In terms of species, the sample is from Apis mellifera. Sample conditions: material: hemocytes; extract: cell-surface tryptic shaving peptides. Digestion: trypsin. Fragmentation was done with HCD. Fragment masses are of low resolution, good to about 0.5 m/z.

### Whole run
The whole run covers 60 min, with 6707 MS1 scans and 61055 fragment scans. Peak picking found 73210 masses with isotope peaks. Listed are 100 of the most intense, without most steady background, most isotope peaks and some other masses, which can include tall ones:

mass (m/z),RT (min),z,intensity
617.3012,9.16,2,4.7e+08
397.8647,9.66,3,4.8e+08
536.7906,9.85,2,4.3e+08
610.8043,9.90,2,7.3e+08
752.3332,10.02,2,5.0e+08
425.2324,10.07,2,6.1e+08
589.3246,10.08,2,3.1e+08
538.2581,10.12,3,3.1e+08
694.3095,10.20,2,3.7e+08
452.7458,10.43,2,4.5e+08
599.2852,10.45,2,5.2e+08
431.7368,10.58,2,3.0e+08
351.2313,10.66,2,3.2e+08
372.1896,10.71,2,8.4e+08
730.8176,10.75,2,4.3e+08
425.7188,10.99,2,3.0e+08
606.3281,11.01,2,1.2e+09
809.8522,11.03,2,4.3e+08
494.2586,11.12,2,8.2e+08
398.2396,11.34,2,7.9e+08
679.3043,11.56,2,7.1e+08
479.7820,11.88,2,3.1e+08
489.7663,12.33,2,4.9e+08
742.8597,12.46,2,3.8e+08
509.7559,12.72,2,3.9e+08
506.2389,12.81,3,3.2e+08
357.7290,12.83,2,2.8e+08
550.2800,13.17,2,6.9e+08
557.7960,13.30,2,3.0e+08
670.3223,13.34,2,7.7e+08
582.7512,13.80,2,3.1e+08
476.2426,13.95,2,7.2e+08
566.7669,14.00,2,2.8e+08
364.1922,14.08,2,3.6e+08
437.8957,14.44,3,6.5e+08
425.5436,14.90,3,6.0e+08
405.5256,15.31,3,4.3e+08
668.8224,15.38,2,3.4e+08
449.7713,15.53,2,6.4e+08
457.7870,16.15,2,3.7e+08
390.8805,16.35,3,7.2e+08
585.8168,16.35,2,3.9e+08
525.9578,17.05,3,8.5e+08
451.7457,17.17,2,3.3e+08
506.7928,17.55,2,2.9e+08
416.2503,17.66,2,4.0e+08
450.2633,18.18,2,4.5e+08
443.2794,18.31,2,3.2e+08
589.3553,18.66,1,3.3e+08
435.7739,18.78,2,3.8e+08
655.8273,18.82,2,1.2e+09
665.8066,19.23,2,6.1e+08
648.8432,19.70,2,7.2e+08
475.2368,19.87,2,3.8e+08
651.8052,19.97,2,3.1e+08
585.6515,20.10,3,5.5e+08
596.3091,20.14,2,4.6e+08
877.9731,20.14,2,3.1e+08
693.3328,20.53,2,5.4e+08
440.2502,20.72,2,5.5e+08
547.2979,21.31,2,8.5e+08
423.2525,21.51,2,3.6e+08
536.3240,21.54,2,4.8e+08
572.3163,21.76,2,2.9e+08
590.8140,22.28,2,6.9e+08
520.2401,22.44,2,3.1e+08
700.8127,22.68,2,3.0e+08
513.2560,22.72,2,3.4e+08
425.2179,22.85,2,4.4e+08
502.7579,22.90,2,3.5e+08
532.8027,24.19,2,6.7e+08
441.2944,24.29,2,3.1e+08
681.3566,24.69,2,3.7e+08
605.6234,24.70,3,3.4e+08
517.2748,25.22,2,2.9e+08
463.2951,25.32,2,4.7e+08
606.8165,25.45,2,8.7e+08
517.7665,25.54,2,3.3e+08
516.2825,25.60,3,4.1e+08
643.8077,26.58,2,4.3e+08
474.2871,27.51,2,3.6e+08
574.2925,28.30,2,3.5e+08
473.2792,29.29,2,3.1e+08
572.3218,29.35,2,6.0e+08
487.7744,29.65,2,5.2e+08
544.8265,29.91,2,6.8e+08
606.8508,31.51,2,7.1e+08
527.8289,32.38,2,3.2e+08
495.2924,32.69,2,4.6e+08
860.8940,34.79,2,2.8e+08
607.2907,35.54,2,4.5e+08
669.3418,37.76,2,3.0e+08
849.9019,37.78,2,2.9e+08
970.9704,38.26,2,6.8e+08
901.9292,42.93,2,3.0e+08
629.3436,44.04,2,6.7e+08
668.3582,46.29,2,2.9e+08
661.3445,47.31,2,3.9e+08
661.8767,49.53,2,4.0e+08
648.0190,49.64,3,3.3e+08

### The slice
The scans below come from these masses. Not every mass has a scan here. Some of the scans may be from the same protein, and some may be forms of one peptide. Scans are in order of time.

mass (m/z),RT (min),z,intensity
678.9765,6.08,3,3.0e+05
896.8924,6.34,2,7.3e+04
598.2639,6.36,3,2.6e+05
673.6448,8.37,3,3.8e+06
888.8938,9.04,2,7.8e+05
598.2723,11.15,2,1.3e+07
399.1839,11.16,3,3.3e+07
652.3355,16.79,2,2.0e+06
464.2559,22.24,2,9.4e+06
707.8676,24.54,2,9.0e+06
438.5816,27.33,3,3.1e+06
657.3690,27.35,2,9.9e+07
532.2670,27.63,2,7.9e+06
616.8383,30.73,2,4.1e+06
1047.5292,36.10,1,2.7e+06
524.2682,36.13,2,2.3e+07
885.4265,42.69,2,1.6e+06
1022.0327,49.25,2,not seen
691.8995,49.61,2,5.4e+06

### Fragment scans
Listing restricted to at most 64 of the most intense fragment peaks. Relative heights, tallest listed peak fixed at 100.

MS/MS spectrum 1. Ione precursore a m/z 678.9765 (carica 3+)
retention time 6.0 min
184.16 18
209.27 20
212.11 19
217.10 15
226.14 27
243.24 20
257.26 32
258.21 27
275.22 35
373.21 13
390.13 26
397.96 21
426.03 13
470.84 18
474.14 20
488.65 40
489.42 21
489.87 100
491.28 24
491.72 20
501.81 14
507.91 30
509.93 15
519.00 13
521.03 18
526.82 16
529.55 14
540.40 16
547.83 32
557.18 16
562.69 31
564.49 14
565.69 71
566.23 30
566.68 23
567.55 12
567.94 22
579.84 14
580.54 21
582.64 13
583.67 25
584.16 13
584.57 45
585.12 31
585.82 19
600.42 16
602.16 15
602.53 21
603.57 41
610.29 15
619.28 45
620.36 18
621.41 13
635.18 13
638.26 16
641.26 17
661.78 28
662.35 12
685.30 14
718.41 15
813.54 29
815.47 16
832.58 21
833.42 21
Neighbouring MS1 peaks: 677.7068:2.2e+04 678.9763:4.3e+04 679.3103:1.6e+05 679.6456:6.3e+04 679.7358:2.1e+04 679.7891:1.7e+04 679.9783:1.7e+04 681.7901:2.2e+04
Fragment matches: y2 +QK at 275.22, y3 +D at 390.13, y4 +T at 491.28, y5 +Q at 619.28, y6 +V at 718.41, y7 +N at 832.58, b2 +NK at 243.24, b6 at 685.30, b10^2 at 602.53, y2-H2O at 257.26, y3-NH3 at 373.21, b2-NH3 at 226.14, y5+i at 620.36
Top candidate: NKGEQQQNEM[+15.9949]NVQTDQK
Probability: 0.99
Could also be: none
From: peptidylprolyl isomerase (LOC725976, A0A7M7INY7)

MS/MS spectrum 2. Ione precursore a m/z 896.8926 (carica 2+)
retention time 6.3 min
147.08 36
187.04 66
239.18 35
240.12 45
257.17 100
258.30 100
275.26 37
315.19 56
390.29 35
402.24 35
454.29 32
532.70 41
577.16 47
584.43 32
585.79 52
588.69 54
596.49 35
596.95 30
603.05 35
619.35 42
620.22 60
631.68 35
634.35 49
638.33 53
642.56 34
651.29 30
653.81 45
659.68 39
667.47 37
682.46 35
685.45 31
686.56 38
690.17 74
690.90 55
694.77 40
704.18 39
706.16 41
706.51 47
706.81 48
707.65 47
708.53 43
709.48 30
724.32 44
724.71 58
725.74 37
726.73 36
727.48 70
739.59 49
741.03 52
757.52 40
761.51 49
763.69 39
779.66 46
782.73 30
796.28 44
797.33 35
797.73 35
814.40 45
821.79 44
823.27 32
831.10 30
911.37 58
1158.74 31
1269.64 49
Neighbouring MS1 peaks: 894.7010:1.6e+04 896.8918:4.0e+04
Relative to scan 1, this peptide measures about 242.14 Da lighter. Shared peaks include that scan's y2, y3 and y5.
Fragment matches: y1 +K at 147.08, y2 +Q at 275.26, y3 +D at 390.29, y5 +QT at 619.35, b2 +GE at 187.04, b3 +Q at 315.19, b6 +QQN at 685.45, b7 +E at 814.40, y2-H2O at 257.17
Top candidate: GEQQQNEM[+15.9949]NVQTDQK
Probability: 0.99
Could also be: none
From: peptidylprolyl isomerase (LOC725976, A0A7M7INY7)

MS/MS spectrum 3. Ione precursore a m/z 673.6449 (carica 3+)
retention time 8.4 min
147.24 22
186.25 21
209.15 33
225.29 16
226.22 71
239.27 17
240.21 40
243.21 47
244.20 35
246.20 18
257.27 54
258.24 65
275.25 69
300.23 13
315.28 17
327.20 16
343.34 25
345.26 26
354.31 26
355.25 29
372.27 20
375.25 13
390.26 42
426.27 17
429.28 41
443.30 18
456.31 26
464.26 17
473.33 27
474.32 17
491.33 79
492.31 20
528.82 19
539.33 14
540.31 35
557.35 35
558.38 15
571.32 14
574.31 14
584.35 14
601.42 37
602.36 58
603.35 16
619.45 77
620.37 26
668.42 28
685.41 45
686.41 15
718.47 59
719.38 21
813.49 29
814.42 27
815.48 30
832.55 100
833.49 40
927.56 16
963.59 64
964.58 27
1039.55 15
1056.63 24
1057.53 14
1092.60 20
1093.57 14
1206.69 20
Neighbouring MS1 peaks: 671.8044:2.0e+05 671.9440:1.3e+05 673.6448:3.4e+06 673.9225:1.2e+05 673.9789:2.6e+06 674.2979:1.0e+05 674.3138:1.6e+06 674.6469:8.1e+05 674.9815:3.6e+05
Relative to scan 1, the neutral mass is about 15.99 Da lighter. Recurring here: that scan's b2, b6, y2, y3, y4, y5, y6 and y7.
Fragment matches: y1 +K at 147.24, y2 +Q at 275.25, y3 +D at 390.26, y4 +T at 491.33, y4^2 at 246.20, y5 +Q at 619.45, y6 +V at 718.47, y7 +N at 832.55, y8 +M at 963.59, y9 +E at 1092.60, y10 +N at 1206.69, b2 +NK at 243.21, b3 +G at 300.23, b4 +E at 429.28, b5 +Q at 557.35, b6 +Q at 685.41, b6^2 at 343.34, b7 +Q at 813.49, b8 +N at 927.56, b8^2 at 464.26, b9 +E at 1056.63, b9^2 at 528.82, y2-H2O at 257.27, y2-NH3 at 258.24, y3-H2O at 372.27, y5-H2O at 601.42, y5-NH3 at 602.36, b2-H2O at 225.29, b2-NH3 at 226.22, b5-H2O at 539.33, b5-NH3 at 540.31, b9-NH3 at 1039.55, y4-H2O or y8-H2O^2 at 473.33, b14^2 or y7-NH3 at 815.48, y4+i at 492.31, b5+i at 558.38, y5-NH3+i at 603.35, y5+i at 620.37, b6+i at 686.41, y6+i at 719.38, y7+i at 833.49, y8+i at 964.58, b9+i at 1057.53, y9+i at 1093.57
Top candidate: NKGEQQQNEMNVQTDQK
Probability: 0.99
Could also be: none
From: peptidylprolyl isomerase (LOC725976, A0A7M7INY7)

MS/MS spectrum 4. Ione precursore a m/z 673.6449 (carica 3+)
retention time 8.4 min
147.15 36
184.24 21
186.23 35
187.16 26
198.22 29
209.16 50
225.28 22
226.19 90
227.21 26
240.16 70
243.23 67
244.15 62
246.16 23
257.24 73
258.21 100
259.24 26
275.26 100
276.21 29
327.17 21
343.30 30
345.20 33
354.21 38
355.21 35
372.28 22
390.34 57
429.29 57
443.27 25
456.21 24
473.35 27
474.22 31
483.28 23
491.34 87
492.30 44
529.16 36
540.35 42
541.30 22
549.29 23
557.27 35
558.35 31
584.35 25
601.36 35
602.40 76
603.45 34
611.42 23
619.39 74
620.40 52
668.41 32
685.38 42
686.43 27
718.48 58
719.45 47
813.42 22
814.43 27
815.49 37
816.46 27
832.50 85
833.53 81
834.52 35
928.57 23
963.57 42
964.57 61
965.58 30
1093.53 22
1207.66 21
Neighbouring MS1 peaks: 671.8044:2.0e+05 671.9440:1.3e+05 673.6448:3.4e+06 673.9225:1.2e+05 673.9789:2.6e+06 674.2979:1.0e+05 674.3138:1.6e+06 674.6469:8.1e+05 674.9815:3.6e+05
Same precursor as scan 3 and at about the same time. Recurring here: that scan's y2, y3, y4, y4^2, y5, y6, y7 and y8.
Fragment matches: y1 +K at 147.15, y2 +Q at 275.26, y3 +D at 390.34, y4 +T at 491.34, y4^2 at 246.16, y5 +Q at 619.39, y6 +V at 718.48, y7 +N at 832.50, y8 +M at 963.57, b2 +NK at 243.23, b4 +GE at 429.29, b5 +Q at 557.27, b6 +Q at 685.38, b6^2 at 343.30, b7 +Q at 813.42, b9^2 +NE at 529.16, b14^2 at 815.49, y2-H2O at 257.24, y3-H2O at 372.28, y7-H2O at 814.43, b2-H2O at 225.28, b5-NH3 at 540.35, y4-H2O or y8-H2O^2 at 473.35
Top candidate: NKGEQQQNEMNVQTDQK
Probability: 0.99
Could also be: none
From: peptidylprolyl isomerase (LOC725976, A0A7M7INY7)

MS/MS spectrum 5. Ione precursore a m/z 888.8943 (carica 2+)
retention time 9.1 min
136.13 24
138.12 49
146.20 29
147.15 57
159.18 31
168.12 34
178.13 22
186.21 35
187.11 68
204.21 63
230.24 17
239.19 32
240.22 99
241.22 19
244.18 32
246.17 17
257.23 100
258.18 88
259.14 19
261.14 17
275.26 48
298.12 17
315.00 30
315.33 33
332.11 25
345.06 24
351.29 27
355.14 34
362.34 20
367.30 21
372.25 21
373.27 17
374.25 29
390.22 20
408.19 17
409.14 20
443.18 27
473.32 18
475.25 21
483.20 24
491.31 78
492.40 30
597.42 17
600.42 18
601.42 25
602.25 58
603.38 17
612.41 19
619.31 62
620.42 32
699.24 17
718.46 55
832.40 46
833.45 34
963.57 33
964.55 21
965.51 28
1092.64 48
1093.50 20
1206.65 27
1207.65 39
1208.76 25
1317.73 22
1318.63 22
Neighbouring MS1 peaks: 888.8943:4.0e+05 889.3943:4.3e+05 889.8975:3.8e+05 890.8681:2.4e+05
Relative to scan 2, this peptide measures about 16.00 Da lighter. Recurring here: that scan's b2, b3, y1, y2, y3 and y5.
Fragment matches: y1 +K at 147.15, y2 +Q at 275.26, y3 +D at 390.22, y4 +T at 491.31, y5 +Q at 619.31, y6 +V at 718.46, y7 +N at 832.40, y8 +M at 963.57, y9 +E at 1092.64, y10 +N at 1206.65, b2 +GE at 187.11, b3 +Q at 315.33, b4 +Q at 443.18, y2-H2O at 257.23, y3-H2O at 372.25, y5-H2O at 601.42, y11-NH3 at 1317.73, b3-NH3 at 298.12, a2 at 159.18, y4-H2O or y8-H2O^2 at 473.32, y4+i at 492.40, y5+i at 620.42, y8+i at 964.55, y9+i at 1093.50, y11-NH3+i at 1318.63
Top candidate: GEQQQNEMNVQTDQK
Probability: 0.99
Could also be: none
From: peptidylprolyl isomerase (LOC725976, A0A7M7INY7)

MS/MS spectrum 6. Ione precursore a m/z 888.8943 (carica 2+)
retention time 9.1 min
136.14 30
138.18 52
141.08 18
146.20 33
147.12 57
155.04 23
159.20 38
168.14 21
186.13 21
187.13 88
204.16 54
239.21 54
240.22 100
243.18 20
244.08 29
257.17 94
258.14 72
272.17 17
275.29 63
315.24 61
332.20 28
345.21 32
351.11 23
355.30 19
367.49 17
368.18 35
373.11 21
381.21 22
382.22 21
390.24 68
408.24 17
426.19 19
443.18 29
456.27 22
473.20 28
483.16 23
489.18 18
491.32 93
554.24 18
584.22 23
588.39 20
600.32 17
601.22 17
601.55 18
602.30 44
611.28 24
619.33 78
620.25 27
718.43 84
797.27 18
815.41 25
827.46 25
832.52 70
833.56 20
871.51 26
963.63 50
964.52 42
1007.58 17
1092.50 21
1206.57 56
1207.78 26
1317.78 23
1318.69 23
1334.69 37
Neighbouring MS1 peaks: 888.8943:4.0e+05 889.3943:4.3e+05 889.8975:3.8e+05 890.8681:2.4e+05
Same precursor as scan 5 and at about the same time. Recurring here: that scan's y3, y4, y5, y6, y7, y8, y9 and y10.
Fragment matches: y1 +K at 147.12, y2 +Q at 275.29, y3 +D at 390.24, y4 +T at 491.32, y5 +Q at 619.33, y6 +V at 718.43, y7 +N at 832.52, y8 +M at 963.63, y9 +E at 1092.50, y10 +N at 1206.57, y11 +Q at 1334.69, b2 +GE at 187.13, b3 +Q at 315.24, b4 +Q at 443.18, y2-H2O at 257.17, y5-NH3 at 602.30, y7-NH3 at 815.41, b4-NH3 at 426.19, b5-NH3 at 554.24, b7-NH3 at 797.27, a2 at 159.20, y5+i at 620.25, y7+i at 833.56
Top candidate: GEQQQNEMNVQTDQK
Probability: 0.99
Could also be: none
From: peptidylprolyl isomerase (LOC725976, A0A7M7INY7)

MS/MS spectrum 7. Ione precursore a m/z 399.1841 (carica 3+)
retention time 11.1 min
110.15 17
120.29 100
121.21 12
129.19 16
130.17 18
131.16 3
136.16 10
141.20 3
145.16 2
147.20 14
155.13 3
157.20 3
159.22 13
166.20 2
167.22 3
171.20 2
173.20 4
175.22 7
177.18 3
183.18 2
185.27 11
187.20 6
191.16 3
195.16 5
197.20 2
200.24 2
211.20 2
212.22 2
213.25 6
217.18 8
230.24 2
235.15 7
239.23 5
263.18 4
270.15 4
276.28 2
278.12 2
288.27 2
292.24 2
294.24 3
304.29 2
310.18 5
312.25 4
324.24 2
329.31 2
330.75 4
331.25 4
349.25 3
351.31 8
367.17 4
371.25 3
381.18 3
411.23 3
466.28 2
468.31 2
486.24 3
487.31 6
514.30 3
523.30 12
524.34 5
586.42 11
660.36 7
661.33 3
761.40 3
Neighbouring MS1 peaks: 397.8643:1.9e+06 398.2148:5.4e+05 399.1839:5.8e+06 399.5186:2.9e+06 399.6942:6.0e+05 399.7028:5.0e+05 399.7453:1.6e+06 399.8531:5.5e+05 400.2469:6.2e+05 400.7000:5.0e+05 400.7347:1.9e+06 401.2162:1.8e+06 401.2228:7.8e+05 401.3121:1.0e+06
Fragment matches: y1 +K at 147.20, y2 +F at 294.24, y3 +G at 351.31, y4 +D at 466.28, y5 +G at 523.30, y6 +H at 660.36, y6^2 at 330.75, y7 +T at 761.40, b2 +FD at 263.18, y1-H2O at 129.19, y1-NH3 at 130.17, a2 at 235.15, Imm-H at 110.15, Imm-F at 120.29, y5+i at 524.34, y6+i at 661.33
Top candidate: FDATTHGDGFK
Probability: 0.99
Could also be: none
From: peptidylprolyl isomerase (LOC725976, A0A7M7INY7)

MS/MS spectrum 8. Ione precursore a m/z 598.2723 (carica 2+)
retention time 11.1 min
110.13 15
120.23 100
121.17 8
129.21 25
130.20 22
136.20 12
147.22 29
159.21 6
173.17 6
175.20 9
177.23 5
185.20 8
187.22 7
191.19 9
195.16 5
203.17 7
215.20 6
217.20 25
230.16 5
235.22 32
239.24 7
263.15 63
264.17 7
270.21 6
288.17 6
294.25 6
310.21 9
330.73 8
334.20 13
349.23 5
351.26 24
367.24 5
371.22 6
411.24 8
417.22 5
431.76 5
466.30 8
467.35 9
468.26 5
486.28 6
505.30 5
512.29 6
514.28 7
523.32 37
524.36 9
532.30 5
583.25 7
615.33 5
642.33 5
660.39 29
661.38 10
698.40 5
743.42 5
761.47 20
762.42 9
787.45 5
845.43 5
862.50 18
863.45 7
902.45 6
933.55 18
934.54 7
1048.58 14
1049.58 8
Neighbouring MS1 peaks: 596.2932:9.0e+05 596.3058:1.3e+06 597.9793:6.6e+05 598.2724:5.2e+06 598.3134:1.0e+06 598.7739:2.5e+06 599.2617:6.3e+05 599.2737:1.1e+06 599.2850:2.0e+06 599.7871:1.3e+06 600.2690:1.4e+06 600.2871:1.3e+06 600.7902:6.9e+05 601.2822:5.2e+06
The same neutral mass as scan 7, at another charge and at about the same time. Recurring here: that scan's y1, y2, y3, y4, y5, y6, y6^2 and y7.
Fragment matches: y1 +K at 147.22, y2 +F at 294.25, y3 +G at 351.26, y4 +D at 466.30, y5 +G at 523.32, y6 +H at 660.39, y6^2 at 330.73, y7 +T at 761.47, y8 +T at 862.50, y8^2 at 431.76, y9 +A at 933.55, y9^2 at 467.35, y10 +D at 1048.58, b2 +FD at 263.15, b3 +A at 334.20, b9 at 902.45, y1-H2O at 129.21, y5-H2O at 505.30, y6-H2O at 642.33, y7-H2O at 743.42, b4-H2O at 417.22, a2 at 235.22, Imm-H at 110.13, y5+i at 524.36, y6+i at 661.38, y7+i at 762.42, y8+i at 863.45, y9+i at 934.54
Top candidate: FDATTHGDGFK
Probability: 0.99
Could also be: none
From: peptidylprolyl isomerase (LOC725976, A0A7M7INY7)

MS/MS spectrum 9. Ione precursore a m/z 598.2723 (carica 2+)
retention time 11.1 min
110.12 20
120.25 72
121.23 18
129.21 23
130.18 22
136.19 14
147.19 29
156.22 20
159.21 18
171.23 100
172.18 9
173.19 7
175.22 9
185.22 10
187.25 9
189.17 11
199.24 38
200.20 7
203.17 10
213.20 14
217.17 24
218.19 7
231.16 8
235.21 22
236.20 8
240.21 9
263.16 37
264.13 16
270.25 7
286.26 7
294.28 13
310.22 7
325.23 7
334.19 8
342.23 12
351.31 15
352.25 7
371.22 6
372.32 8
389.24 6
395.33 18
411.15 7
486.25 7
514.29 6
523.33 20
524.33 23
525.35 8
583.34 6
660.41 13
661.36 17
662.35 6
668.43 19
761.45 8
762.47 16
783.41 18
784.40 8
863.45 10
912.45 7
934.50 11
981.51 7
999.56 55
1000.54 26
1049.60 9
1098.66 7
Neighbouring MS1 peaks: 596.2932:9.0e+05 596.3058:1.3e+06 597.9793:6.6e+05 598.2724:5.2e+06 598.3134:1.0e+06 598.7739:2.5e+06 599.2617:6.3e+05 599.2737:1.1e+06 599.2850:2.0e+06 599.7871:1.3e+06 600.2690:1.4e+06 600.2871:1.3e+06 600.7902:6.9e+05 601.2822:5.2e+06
Same precursor as scan 8 and at about the same time. Recurring here: that scan's b2, y1, y2, y3, y5, y6 and y7.
Fragment matches: y1 +K at 147.19, y2 +F at 294.28, y3 +G at 351.31, y5 +GD at 523.33, y6 +H at 660.41, y7 +T at 761.45, b2 +FD at 263.16, b10 at 1049.60, y1-H2O at 129.21, y7-H2O^2 at 372.32, a2 at 235.21, Imm-H at 110.12
Top candidate: FDATTHGDGFK
Probability: 0.99
Could also be: none
From: peptidylprolyl isomerase (LOC725976, A0A7M7INY7)

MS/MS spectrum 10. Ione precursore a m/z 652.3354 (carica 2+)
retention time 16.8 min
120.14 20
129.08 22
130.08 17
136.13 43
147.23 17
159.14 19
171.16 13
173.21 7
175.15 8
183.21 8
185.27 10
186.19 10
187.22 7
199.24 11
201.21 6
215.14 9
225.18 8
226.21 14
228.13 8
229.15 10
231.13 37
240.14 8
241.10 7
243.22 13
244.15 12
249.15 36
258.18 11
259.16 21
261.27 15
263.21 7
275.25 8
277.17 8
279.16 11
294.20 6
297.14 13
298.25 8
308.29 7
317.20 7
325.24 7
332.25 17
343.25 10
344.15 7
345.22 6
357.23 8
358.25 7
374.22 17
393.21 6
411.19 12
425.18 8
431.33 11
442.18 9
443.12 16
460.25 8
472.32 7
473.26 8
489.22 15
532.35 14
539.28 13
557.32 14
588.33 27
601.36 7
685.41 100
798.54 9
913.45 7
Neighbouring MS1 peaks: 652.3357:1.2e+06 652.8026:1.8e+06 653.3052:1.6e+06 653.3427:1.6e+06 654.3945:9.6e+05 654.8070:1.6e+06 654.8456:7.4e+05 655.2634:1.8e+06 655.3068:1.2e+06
Fragment matches: y1 +K at 147.23, y2 +N at 261.27, y3 +A at 332.25, y4 +V at 431.33, y5 +T at 532.35, b2 +IG at 171.16, b3 +G at 228.13, b4 +E at 357.23, y1-H2O at 129.08, y2-H2O at 243.22, Imm-W at 159.14
Top candidate: IGGEQTWTVANK
Probability: 0.90
Could also be: none
From: Beta-1,3-glucan-binding protein 1 (LOC725832, A0A7M7LIF2)

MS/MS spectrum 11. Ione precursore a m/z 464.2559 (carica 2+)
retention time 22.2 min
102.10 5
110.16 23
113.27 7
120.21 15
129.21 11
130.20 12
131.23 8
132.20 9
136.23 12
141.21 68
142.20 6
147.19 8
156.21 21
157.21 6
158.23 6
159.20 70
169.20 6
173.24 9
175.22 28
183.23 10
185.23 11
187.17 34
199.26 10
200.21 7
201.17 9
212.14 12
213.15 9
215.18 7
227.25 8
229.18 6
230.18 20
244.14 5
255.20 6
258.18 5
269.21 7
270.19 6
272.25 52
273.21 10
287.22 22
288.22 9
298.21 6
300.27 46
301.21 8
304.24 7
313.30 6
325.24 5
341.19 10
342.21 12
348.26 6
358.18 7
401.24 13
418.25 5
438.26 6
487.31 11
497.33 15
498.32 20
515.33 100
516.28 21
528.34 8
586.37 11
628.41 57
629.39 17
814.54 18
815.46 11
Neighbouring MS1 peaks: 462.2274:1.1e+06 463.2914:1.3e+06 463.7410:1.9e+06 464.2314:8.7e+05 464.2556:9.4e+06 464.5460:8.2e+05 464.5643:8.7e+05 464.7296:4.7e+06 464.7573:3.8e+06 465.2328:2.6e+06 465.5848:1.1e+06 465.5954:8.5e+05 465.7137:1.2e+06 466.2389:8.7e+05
Fragment matches: y1 +R at 175.22, y2 +E at 304.24, y3 +N at 418.25, y4 +P at 515.33, y4^2 at 258.18, y5 +I at 628.41, y6 +W at 814.54, b2 +IW at 300.27, y1-NH3 at 158.23, y2-NH3 at 287.22, y3-NH3 at 401.24, y4-H2O at 497.33, y4-NH3 at 498.32, a2 at 272.25, Imm-W at 159.20, y4+i at 516.28, y5+i at 629.39, y6+i at 815.46
Top candidate: IWIPNER
Probability: 0.99
Could also be: none
From: Beta-1,3-glucan-binding protein 1 (LOC725832, A0A7M7LIF2)

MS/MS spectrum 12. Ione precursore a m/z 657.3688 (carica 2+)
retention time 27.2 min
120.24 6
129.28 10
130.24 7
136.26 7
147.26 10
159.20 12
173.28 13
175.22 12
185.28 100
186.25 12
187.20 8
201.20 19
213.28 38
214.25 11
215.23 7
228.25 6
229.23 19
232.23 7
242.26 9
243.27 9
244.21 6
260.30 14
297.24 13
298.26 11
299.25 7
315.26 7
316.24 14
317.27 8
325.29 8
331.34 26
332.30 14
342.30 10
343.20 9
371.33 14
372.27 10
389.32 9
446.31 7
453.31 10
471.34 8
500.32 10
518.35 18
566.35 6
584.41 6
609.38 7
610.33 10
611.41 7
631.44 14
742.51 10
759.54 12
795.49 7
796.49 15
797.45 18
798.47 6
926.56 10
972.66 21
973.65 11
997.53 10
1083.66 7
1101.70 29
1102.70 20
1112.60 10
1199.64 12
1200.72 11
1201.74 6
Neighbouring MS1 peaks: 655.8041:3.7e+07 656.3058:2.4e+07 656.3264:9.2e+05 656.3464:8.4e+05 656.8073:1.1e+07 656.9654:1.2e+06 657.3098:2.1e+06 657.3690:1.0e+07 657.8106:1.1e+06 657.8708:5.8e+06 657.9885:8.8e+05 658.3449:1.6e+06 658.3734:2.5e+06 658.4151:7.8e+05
Fragment matches: y1 +K at 147.26, y2 +L at 260.30, y3 +E at 389.32, y4 +E at 518.35, y5 +I at 631.44, y6 +Q at 759.54, y9 +GGV at 972.66, y10 +E at 1101.70, y11 +V at 1200.72, b2 +IV at 213.28, b3 +E at 342.30, b8 at 796.49, y1-H2O at 129.28, y2-H2O at 242.26, y2-NH3 at 243.27, y4-H2O at 500.32, y6-NH3 at 742.51, y10-H2O at 1083.66, a2 at 185.28, a4 or y3-H2O at 371.33, y9+i at 973.65, y10+i at 1102.70, y11+i at 1201.74
Top candidate: IVEGGVQIEELK
Probability: 0.99
Could also be: none
From: peptidylprolyl isomerase (LOC725976, A0A7M7INY7)

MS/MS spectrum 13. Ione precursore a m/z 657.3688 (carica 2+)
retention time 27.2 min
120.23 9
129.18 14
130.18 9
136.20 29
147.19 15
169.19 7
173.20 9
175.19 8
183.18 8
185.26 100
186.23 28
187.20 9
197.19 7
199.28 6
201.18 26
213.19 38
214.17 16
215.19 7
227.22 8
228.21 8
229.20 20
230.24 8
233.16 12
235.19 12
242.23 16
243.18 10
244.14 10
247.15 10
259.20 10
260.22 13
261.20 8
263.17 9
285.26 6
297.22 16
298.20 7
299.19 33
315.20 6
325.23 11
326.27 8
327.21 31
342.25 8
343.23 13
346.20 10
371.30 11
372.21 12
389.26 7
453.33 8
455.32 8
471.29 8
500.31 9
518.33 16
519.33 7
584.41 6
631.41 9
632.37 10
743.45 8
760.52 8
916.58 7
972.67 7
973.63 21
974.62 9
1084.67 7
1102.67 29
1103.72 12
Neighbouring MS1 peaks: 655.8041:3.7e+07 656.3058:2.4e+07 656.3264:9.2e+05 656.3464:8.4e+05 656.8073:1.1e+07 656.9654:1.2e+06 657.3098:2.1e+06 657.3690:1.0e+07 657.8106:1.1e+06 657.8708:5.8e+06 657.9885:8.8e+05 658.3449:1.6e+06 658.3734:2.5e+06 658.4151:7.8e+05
Same precursor as scan 12 and at about the same time. The peaks in common include scan 12's b2, b3, y1, y2, y3, y4, y5 and y9.
Fragment matches: y1 +K at 147.19, y2 +L at 260.22, y3 +E at 389.26, y4 +E at 518.33, y5 +I at 631.41, y9 at 972.67, b2 +IV at 213.19, b3 +E at 342.25, y1-H2O at 129.18, y2-H2O at 242.23, y3-NH3 at 372.21, y4-H2O at 500.31, y10-NH3 at 1084.67, a2 at 185.26, a4 or y3-H2O at 371.30, y4+i at 519.33
Top candidate: IVEGGVQIEELK
Probability: 0.99
Could also be: none
From: peptidylprolyl isomerase (LOC725976, A0A7M7INY7)

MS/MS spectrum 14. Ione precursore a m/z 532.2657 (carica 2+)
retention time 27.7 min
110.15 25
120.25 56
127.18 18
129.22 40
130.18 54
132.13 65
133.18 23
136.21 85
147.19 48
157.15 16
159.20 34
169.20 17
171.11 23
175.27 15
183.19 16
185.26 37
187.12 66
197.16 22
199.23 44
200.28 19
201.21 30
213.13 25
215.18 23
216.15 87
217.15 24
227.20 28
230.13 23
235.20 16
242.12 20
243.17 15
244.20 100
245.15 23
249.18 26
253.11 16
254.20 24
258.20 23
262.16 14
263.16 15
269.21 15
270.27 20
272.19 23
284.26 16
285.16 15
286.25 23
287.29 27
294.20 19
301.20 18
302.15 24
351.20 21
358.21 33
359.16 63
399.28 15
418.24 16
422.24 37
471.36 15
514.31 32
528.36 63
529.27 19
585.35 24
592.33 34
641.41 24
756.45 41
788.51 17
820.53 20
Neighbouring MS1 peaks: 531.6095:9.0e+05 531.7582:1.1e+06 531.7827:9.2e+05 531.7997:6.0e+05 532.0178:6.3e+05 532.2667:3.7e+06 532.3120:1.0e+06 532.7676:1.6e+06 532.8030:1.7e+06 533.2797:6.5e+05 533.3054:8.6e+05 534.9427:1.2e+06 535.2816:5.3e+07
Fragment matches: y1 +K at 147.19, y2 +M[+15.9949] at 294.20, y3 +G at 351.20, y4 +A at 422.24, y6 +GI at 592.33, y8 +DI at 820.53, b2 +GW at 244.20, b3 +D at 359.16, y1-H2O at 129.22, a2 at 216.15, Imm-W at 159.20
Top candidate: GWDIGIAGM[+15.9949]K
Probability: 0.99
Could also be: none
From: peptidylprolyl isomerase (LOC725976, A0A7M7INY7)

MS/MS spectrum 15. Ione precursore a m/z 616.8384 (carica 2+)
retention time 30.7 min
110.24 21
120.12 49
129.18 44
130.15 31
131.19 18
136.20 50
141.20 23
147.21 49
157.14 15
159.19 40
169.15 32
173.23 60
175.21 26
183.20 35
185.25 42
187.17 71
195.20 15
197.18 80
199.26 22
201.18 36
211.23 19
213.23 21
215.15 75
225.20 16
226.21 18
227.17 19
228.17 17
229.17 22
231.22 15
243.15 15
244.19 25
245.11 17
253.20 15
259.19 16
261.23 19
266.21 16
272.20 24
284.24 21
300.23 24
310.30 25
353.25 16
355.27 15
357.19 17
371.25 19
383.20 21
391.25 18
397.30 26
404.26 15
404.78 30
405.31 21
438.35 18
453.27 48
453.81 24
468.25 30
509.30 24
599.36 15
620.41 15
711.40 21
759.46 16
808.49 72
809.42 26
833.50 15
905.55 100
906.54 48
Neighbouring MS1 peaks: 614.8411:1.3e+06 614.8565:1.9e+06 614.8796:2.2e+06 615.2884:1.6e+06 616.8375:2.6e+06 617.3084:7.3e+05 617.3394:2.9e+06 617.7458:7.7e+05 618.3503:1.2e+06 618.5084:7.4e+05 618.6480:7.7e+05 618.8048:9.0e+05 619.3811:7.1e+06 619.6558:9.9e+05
Fragment matches: y1 +K at 147.21, y4 +YGA at 438.35, y5 +A at 509.30, y7 +AM at 711.40, y8 +P at 808.49, y8^2 at 404.78, y9 +P at 905.55, y9^2 at 453.27, b2 +IT at 215.15, y1-H2O at 129.18, b2-H2O at 197.18, b3-H2O at 310.30, a2 at 187.17, a3 at 300.23, a4 at 397.30, Imm-Y at 136.20, y8+i at 809.42, y9+i at 906.54
Top candidate: ITIPPAMAYGAK
Probability: 0.98
Could also be: none
From: peptidylprolyl isomerase (LOC725976, A0A7M7INY7)

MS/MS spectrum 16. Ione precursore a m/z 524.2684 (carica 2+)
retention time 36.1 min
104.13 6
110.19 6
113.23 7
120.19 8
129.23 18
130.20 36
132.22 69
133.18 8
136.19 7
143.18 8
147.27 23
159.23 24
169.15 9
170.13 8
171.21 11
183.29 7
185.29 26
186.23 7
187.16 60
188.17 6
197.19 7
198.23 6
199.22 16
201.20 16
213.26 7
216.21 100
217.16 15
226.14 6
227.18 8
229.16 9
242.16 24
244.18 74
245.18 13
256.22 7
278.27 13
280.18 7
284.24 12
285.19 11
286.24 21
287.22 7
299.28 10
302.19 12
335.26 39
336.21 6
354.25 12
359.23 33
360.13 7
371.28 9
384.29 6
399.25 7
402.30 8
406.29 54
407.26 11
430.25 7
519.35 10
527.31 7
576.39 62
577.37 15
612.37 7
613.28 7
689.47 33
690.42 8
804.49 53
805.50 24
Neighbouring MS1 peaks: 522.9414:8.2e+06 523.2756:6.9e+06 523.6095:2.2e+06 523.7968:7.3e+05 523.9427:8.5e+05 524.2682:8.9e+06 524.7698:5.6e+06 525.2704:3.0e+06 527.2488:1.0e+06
Relative to scan 14, this peptide measures about 15.99 Da lighter. The peaks in common include scan 14's b2, b3 and y1. Shifted by that mass: that scan's y2 to 278.27, y3 to 335.26, y4 to 406.29, y6 to 576.39, y8 to 804.49.
Fragment matches: y1 +K at 147.27, y2 +M at 278.27, y3 +G at 335.26, y4 +A at 406.29, y5 +I at 519.35, y6 +G at 576.39, y7 +I at 689.47, y8 +D at 804.49, b2 +GW at 244.18, b3 +D at 359.23, y1-H2O at 129.23, y1-NH3 at 130.20, b2-H2O at 226.14, a2 at 216.21, Imm-M at 104.13, Imm-W at 159.23, b3+i at 360.13, y4+i at 407.26, y6+i at 577.37, y7+i at 690.42, y8+i at 805.50
Top candidate: GWDIGIAGMK
Probability: 0.99
Could also be: none
From: peptidylprolyl isomerase (LOC725976, A0A7M7INY7)

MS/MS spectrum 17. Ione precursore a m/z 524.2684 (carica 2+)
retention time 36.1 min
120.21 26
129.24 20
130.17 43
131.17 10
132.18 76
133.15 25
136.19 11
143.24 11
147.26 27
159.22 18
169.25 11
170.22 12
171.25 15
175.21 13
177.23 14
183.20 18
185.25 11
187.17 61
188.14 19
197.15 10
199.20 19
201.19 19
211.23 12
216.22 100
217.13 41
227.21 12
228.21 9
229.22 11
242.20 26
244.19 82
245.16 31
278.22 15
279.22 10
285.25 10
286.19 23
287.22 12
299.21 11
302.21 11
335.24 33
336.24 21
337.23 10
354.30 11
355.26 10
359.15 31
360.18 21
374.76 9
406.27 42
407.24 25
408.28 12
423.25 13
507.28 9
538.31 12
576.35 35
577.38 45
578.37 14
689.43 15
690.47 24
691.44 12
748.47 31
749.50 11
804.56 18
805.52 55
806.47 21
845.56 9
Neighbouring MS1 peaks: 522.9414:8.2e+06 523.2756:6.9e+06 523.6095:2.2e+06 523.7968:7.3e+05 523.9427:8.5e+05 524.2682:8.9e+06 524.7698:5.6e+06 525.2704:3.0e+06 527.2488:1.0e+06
Same precursor as scan 16 and at about the same time. The peaks in common include scan 16's b3, y1, y2, y3, y4, y6, y7 and y8.
Fragment matches: y1 +K at 147.26, y2 +M at 278.22, y3 +G at 335.24, y4 +A at 406.27, y6 +GI at 576.35, y7 +I at 689.43, y8 +D at 804.56, b2 +GW at 244.19, b3 +D at 359.15, y1-NH3 at 130.17, a2 at 216.22, Imm-W at 159.22
Top candidate: GWDIGIAGMK
Probability: 0.99
Could also be: none
From: peptidylprolyl isomerase (LOC725976, A0A7M7INY7)

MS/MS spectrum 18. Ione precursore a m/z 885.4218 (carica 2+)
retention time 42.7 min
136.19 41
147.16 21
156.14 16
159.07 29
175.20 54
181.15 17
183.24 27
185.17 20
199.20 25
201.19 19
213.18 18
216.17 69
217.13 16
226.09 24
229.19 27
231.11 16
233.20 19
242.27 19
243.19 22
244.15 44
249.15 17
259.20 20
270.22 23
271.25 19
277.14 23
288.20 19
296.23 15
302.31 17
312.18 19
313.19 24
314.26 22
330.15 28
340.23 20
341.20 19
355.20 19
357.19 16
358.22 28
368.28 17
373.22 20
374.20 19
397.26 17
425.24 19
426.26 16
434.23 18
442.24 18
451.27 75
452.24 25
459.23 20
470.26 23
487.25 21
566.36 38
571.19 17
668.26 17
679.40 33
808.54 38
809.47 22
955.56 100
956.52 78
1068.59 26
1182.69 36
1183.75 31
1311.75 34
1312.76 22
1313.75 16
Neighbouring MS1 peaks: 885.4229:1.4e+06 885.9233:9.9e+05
Fragment matches: y1 +R at 175.20, y2 +I at 288.20, y3 +Y at 451.27, y4 +D at 566.36, y5 +I at 679.40, y6 +E at 808.54, y7 +F at 955.56, y8 +I at 1068.59, y9 +N at 1182.69, y10 +E at 1311.75, b2 +TN at 216.17, b3 +N at 330.15, b4 +E at 459.23, y2-H2O at 270.22, b2-NH3 at 199.20, b3-H2O at 312.18, b3-NH3 at 313.19, b4-NH3 at 442.24, b5-NH3 at 571.19, a3 at 302.31, Imm-Y at 136.19, y3+i at 452.24, y6+i at 809.47, y7+i at 956.52, y9+i at 1183.75, y10+i at 1312.76
Top candidate: TNNEENIFEIDYIR
Probability: 0.99
Could also be: none
From: Beta-1,3-glucan-binding protein 1 (LOC725832, A0A7M7LIF2)

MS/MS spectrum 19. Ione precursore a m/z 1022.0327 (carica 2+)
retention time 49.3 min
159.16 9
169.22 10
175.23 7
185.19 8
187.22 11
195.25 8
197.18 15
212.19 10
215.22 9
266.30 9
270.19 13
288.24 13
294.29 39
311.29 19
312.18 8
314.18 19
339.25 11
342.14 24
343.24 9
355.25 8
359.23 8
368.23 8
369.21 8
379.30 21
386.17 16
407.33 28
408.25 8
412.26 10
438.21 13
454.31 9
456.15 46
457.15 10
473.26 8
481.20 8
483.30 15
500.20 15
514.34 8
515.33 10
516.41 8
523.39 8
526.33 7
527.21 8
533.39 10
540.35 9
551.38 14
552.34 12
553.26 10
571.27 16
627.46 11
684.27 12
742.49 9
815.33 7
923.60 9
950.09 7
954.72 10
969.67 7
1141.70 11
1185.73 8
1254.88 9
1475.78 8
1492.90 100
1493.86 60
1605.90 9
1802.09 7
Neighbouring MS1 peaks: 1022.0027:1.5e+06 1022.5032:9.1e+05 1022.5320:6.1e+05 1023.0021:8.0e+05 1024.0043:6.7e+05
Fragment matches: y1 +R at 175.23, y2 +L at 288.24, y4 +VE at 516.41, y7 +MFE at 923.60, y13 at 1492.90, y14 +I at 1605.90, y16 +PV at 1802.09, y17^2 +P at 950.09, b4 at 339.25, b5 +V at 438.21, b6 +I at 551.38, y2-H2O at 270.19, y5-H2O at 627.46, y13-NH3 at 1475.78, b6-H2O at 533.39, a4 at 311.29, a6 at 523.39, y13+i at 1493.86
Top candidate: GSPPVIPGNSTLMFEVELR
Probability: 0.99
Could also be: none
From: peptidylprolyl isomerase (LOC725976, A0A7M7INY7)

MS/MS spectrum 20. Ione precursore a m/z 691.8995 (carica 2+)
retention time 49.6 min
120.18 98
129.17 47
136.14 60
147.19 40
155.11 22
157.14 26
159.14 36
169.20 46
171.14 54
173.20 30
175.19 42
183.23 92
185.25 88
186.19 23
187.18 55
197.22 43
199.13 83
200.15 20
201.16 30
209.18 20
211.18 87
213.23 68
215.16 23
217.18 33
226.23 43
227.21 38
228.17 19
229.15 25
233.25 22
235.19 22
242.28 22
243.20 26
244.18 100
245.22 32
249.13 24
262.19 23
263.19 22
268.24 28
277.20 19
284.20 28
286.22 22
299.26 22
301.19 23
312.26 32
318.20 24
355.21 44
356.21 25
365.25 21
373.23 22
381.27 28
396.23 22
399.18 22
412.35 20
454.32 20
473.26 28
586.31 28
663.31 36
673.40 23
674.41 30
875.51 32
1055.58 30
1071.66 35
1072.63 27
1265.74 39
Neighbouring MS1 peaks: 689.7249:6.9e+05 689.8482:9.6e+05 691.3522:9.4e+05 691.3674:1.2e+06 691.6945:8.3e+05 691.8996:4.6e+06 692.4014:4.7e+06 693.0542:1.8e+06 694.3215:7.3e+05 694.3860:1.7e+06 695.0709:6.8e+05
Fragment matches: y1 +K at 147.19, y2 +P at 244.18, y3 +E at 373.23, y7 at 875.51, y9 +PV at 1071.66, b2 +LP at 211.18, b3 +T at 312.26, y1-H2O at 129.17, y2-H2O at 226.23, a2 at 183.23, a3 at 284.20, a4 at 381.27, Imm-F at 120.18, y9+i at 1072.63
Top candidate: LPTPVFELLEPK
Probability: 0.99
Could also be: none
From: Beta-1,3-glucan-binding protein 1 (LOC725832, A0A7M7LIF2)

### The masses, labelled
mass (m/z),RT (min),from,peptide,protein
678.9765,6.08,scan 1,NKGEQQQNEM[+15.9949]NVQTDQK,peptidylprolyl isomerase (A0A7M7INY7)
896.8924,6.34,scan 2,GEQQQNEM[+15.9949]NVQTDQK,peptidylprolyl isomerase (A0A7M7INY7)
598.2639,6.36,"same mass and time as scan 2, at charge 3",GEQQQNEM[+15.9949]NVQTDQK,peptidylprolyl isomerase (A0A7M7INY7)
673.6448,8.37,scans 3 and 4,NKGEQQQNEMNVQTDQK,peptidylprolyl isomerase (A0A7M7INY7)
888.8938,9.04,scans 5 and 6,GEQQQNEMNVQTDQK,peptidylprolyl isomerase (A0A7M7INY7)
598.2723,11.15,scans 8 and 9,FDATTHGDGFK,peptidylprolyl isomerase (A0A7M7INY7)
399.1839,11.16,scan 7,FDATTHGDGFK,peptidylprolyl isomerase (A0A7M7INY7)
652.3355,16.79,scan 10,IGGEQTWTVANK,"Beta-1,3-glucan-binding protein 1 (A0A7M7LIF2)"
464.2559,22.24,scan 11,IWIPNER,"Beta-1,3-glucan-binding protein 1 (A0A7M7LIF2)"
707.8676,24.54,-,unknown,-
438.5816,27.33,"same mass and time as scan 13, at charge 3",IVEGGVQIEELK,peptidylprolyl isomerase (A0A7M7INY7)
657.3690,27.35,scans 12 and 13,IVEGGVQIEELK,peptidylprolyl isomerase (A0A7M7INY7)
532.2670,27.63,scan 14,GWDIGIAGM[+15.9949]K,peptidylprolyl isomerase (A0A7M7INY7)
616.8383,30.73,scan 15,ITIPPAMAYGAK,peptidylprolyl isomerase (A0A7M7INY7)
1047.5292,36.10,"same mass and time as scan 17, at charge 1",GWDIGIAGMK,peptidylprolyl isomerase (A0A7M7INY7)
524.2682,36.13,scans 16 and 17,GWDIGIAGMK,peptidylprolyl isomerase (A0A7M7INY7)
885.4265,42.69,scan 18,TNNEENIFEIDYIR,"Beta-1,3-glucan-binding protein 1 (A0A7M7LIF2)"
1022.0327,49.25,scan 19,GSPPVIPGNSTLMFEVELR,peptidylprolyl isomerase (A0A7M7INY7)
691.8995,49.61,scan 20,LPTPVFELLEPK,"Beta-1,3-glucan-binding protein 1 (A0A7M7LIF2)"

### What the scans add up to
- Scans 1, 2, 3, 4, 5, 6, 7, 8, 9, 12, 13, 14, 15, 16, 17 and 19: 7 peptides of peptidylprolyl isomerase (LOC725976, A0A7M7INY7). These scans cover residues 227-243, 246-257, 284-294, 305-314 and 321-351 of its 354 residues.
- Scans 10, 11, 18 and 20: 4 peptides of Beta-1,3-glucan-binding protein 1 (LOC725832, A0A7M7LIF2). These scans cover residues 35-46, 50-56, 120-131 and 433-446 of its 450 residues.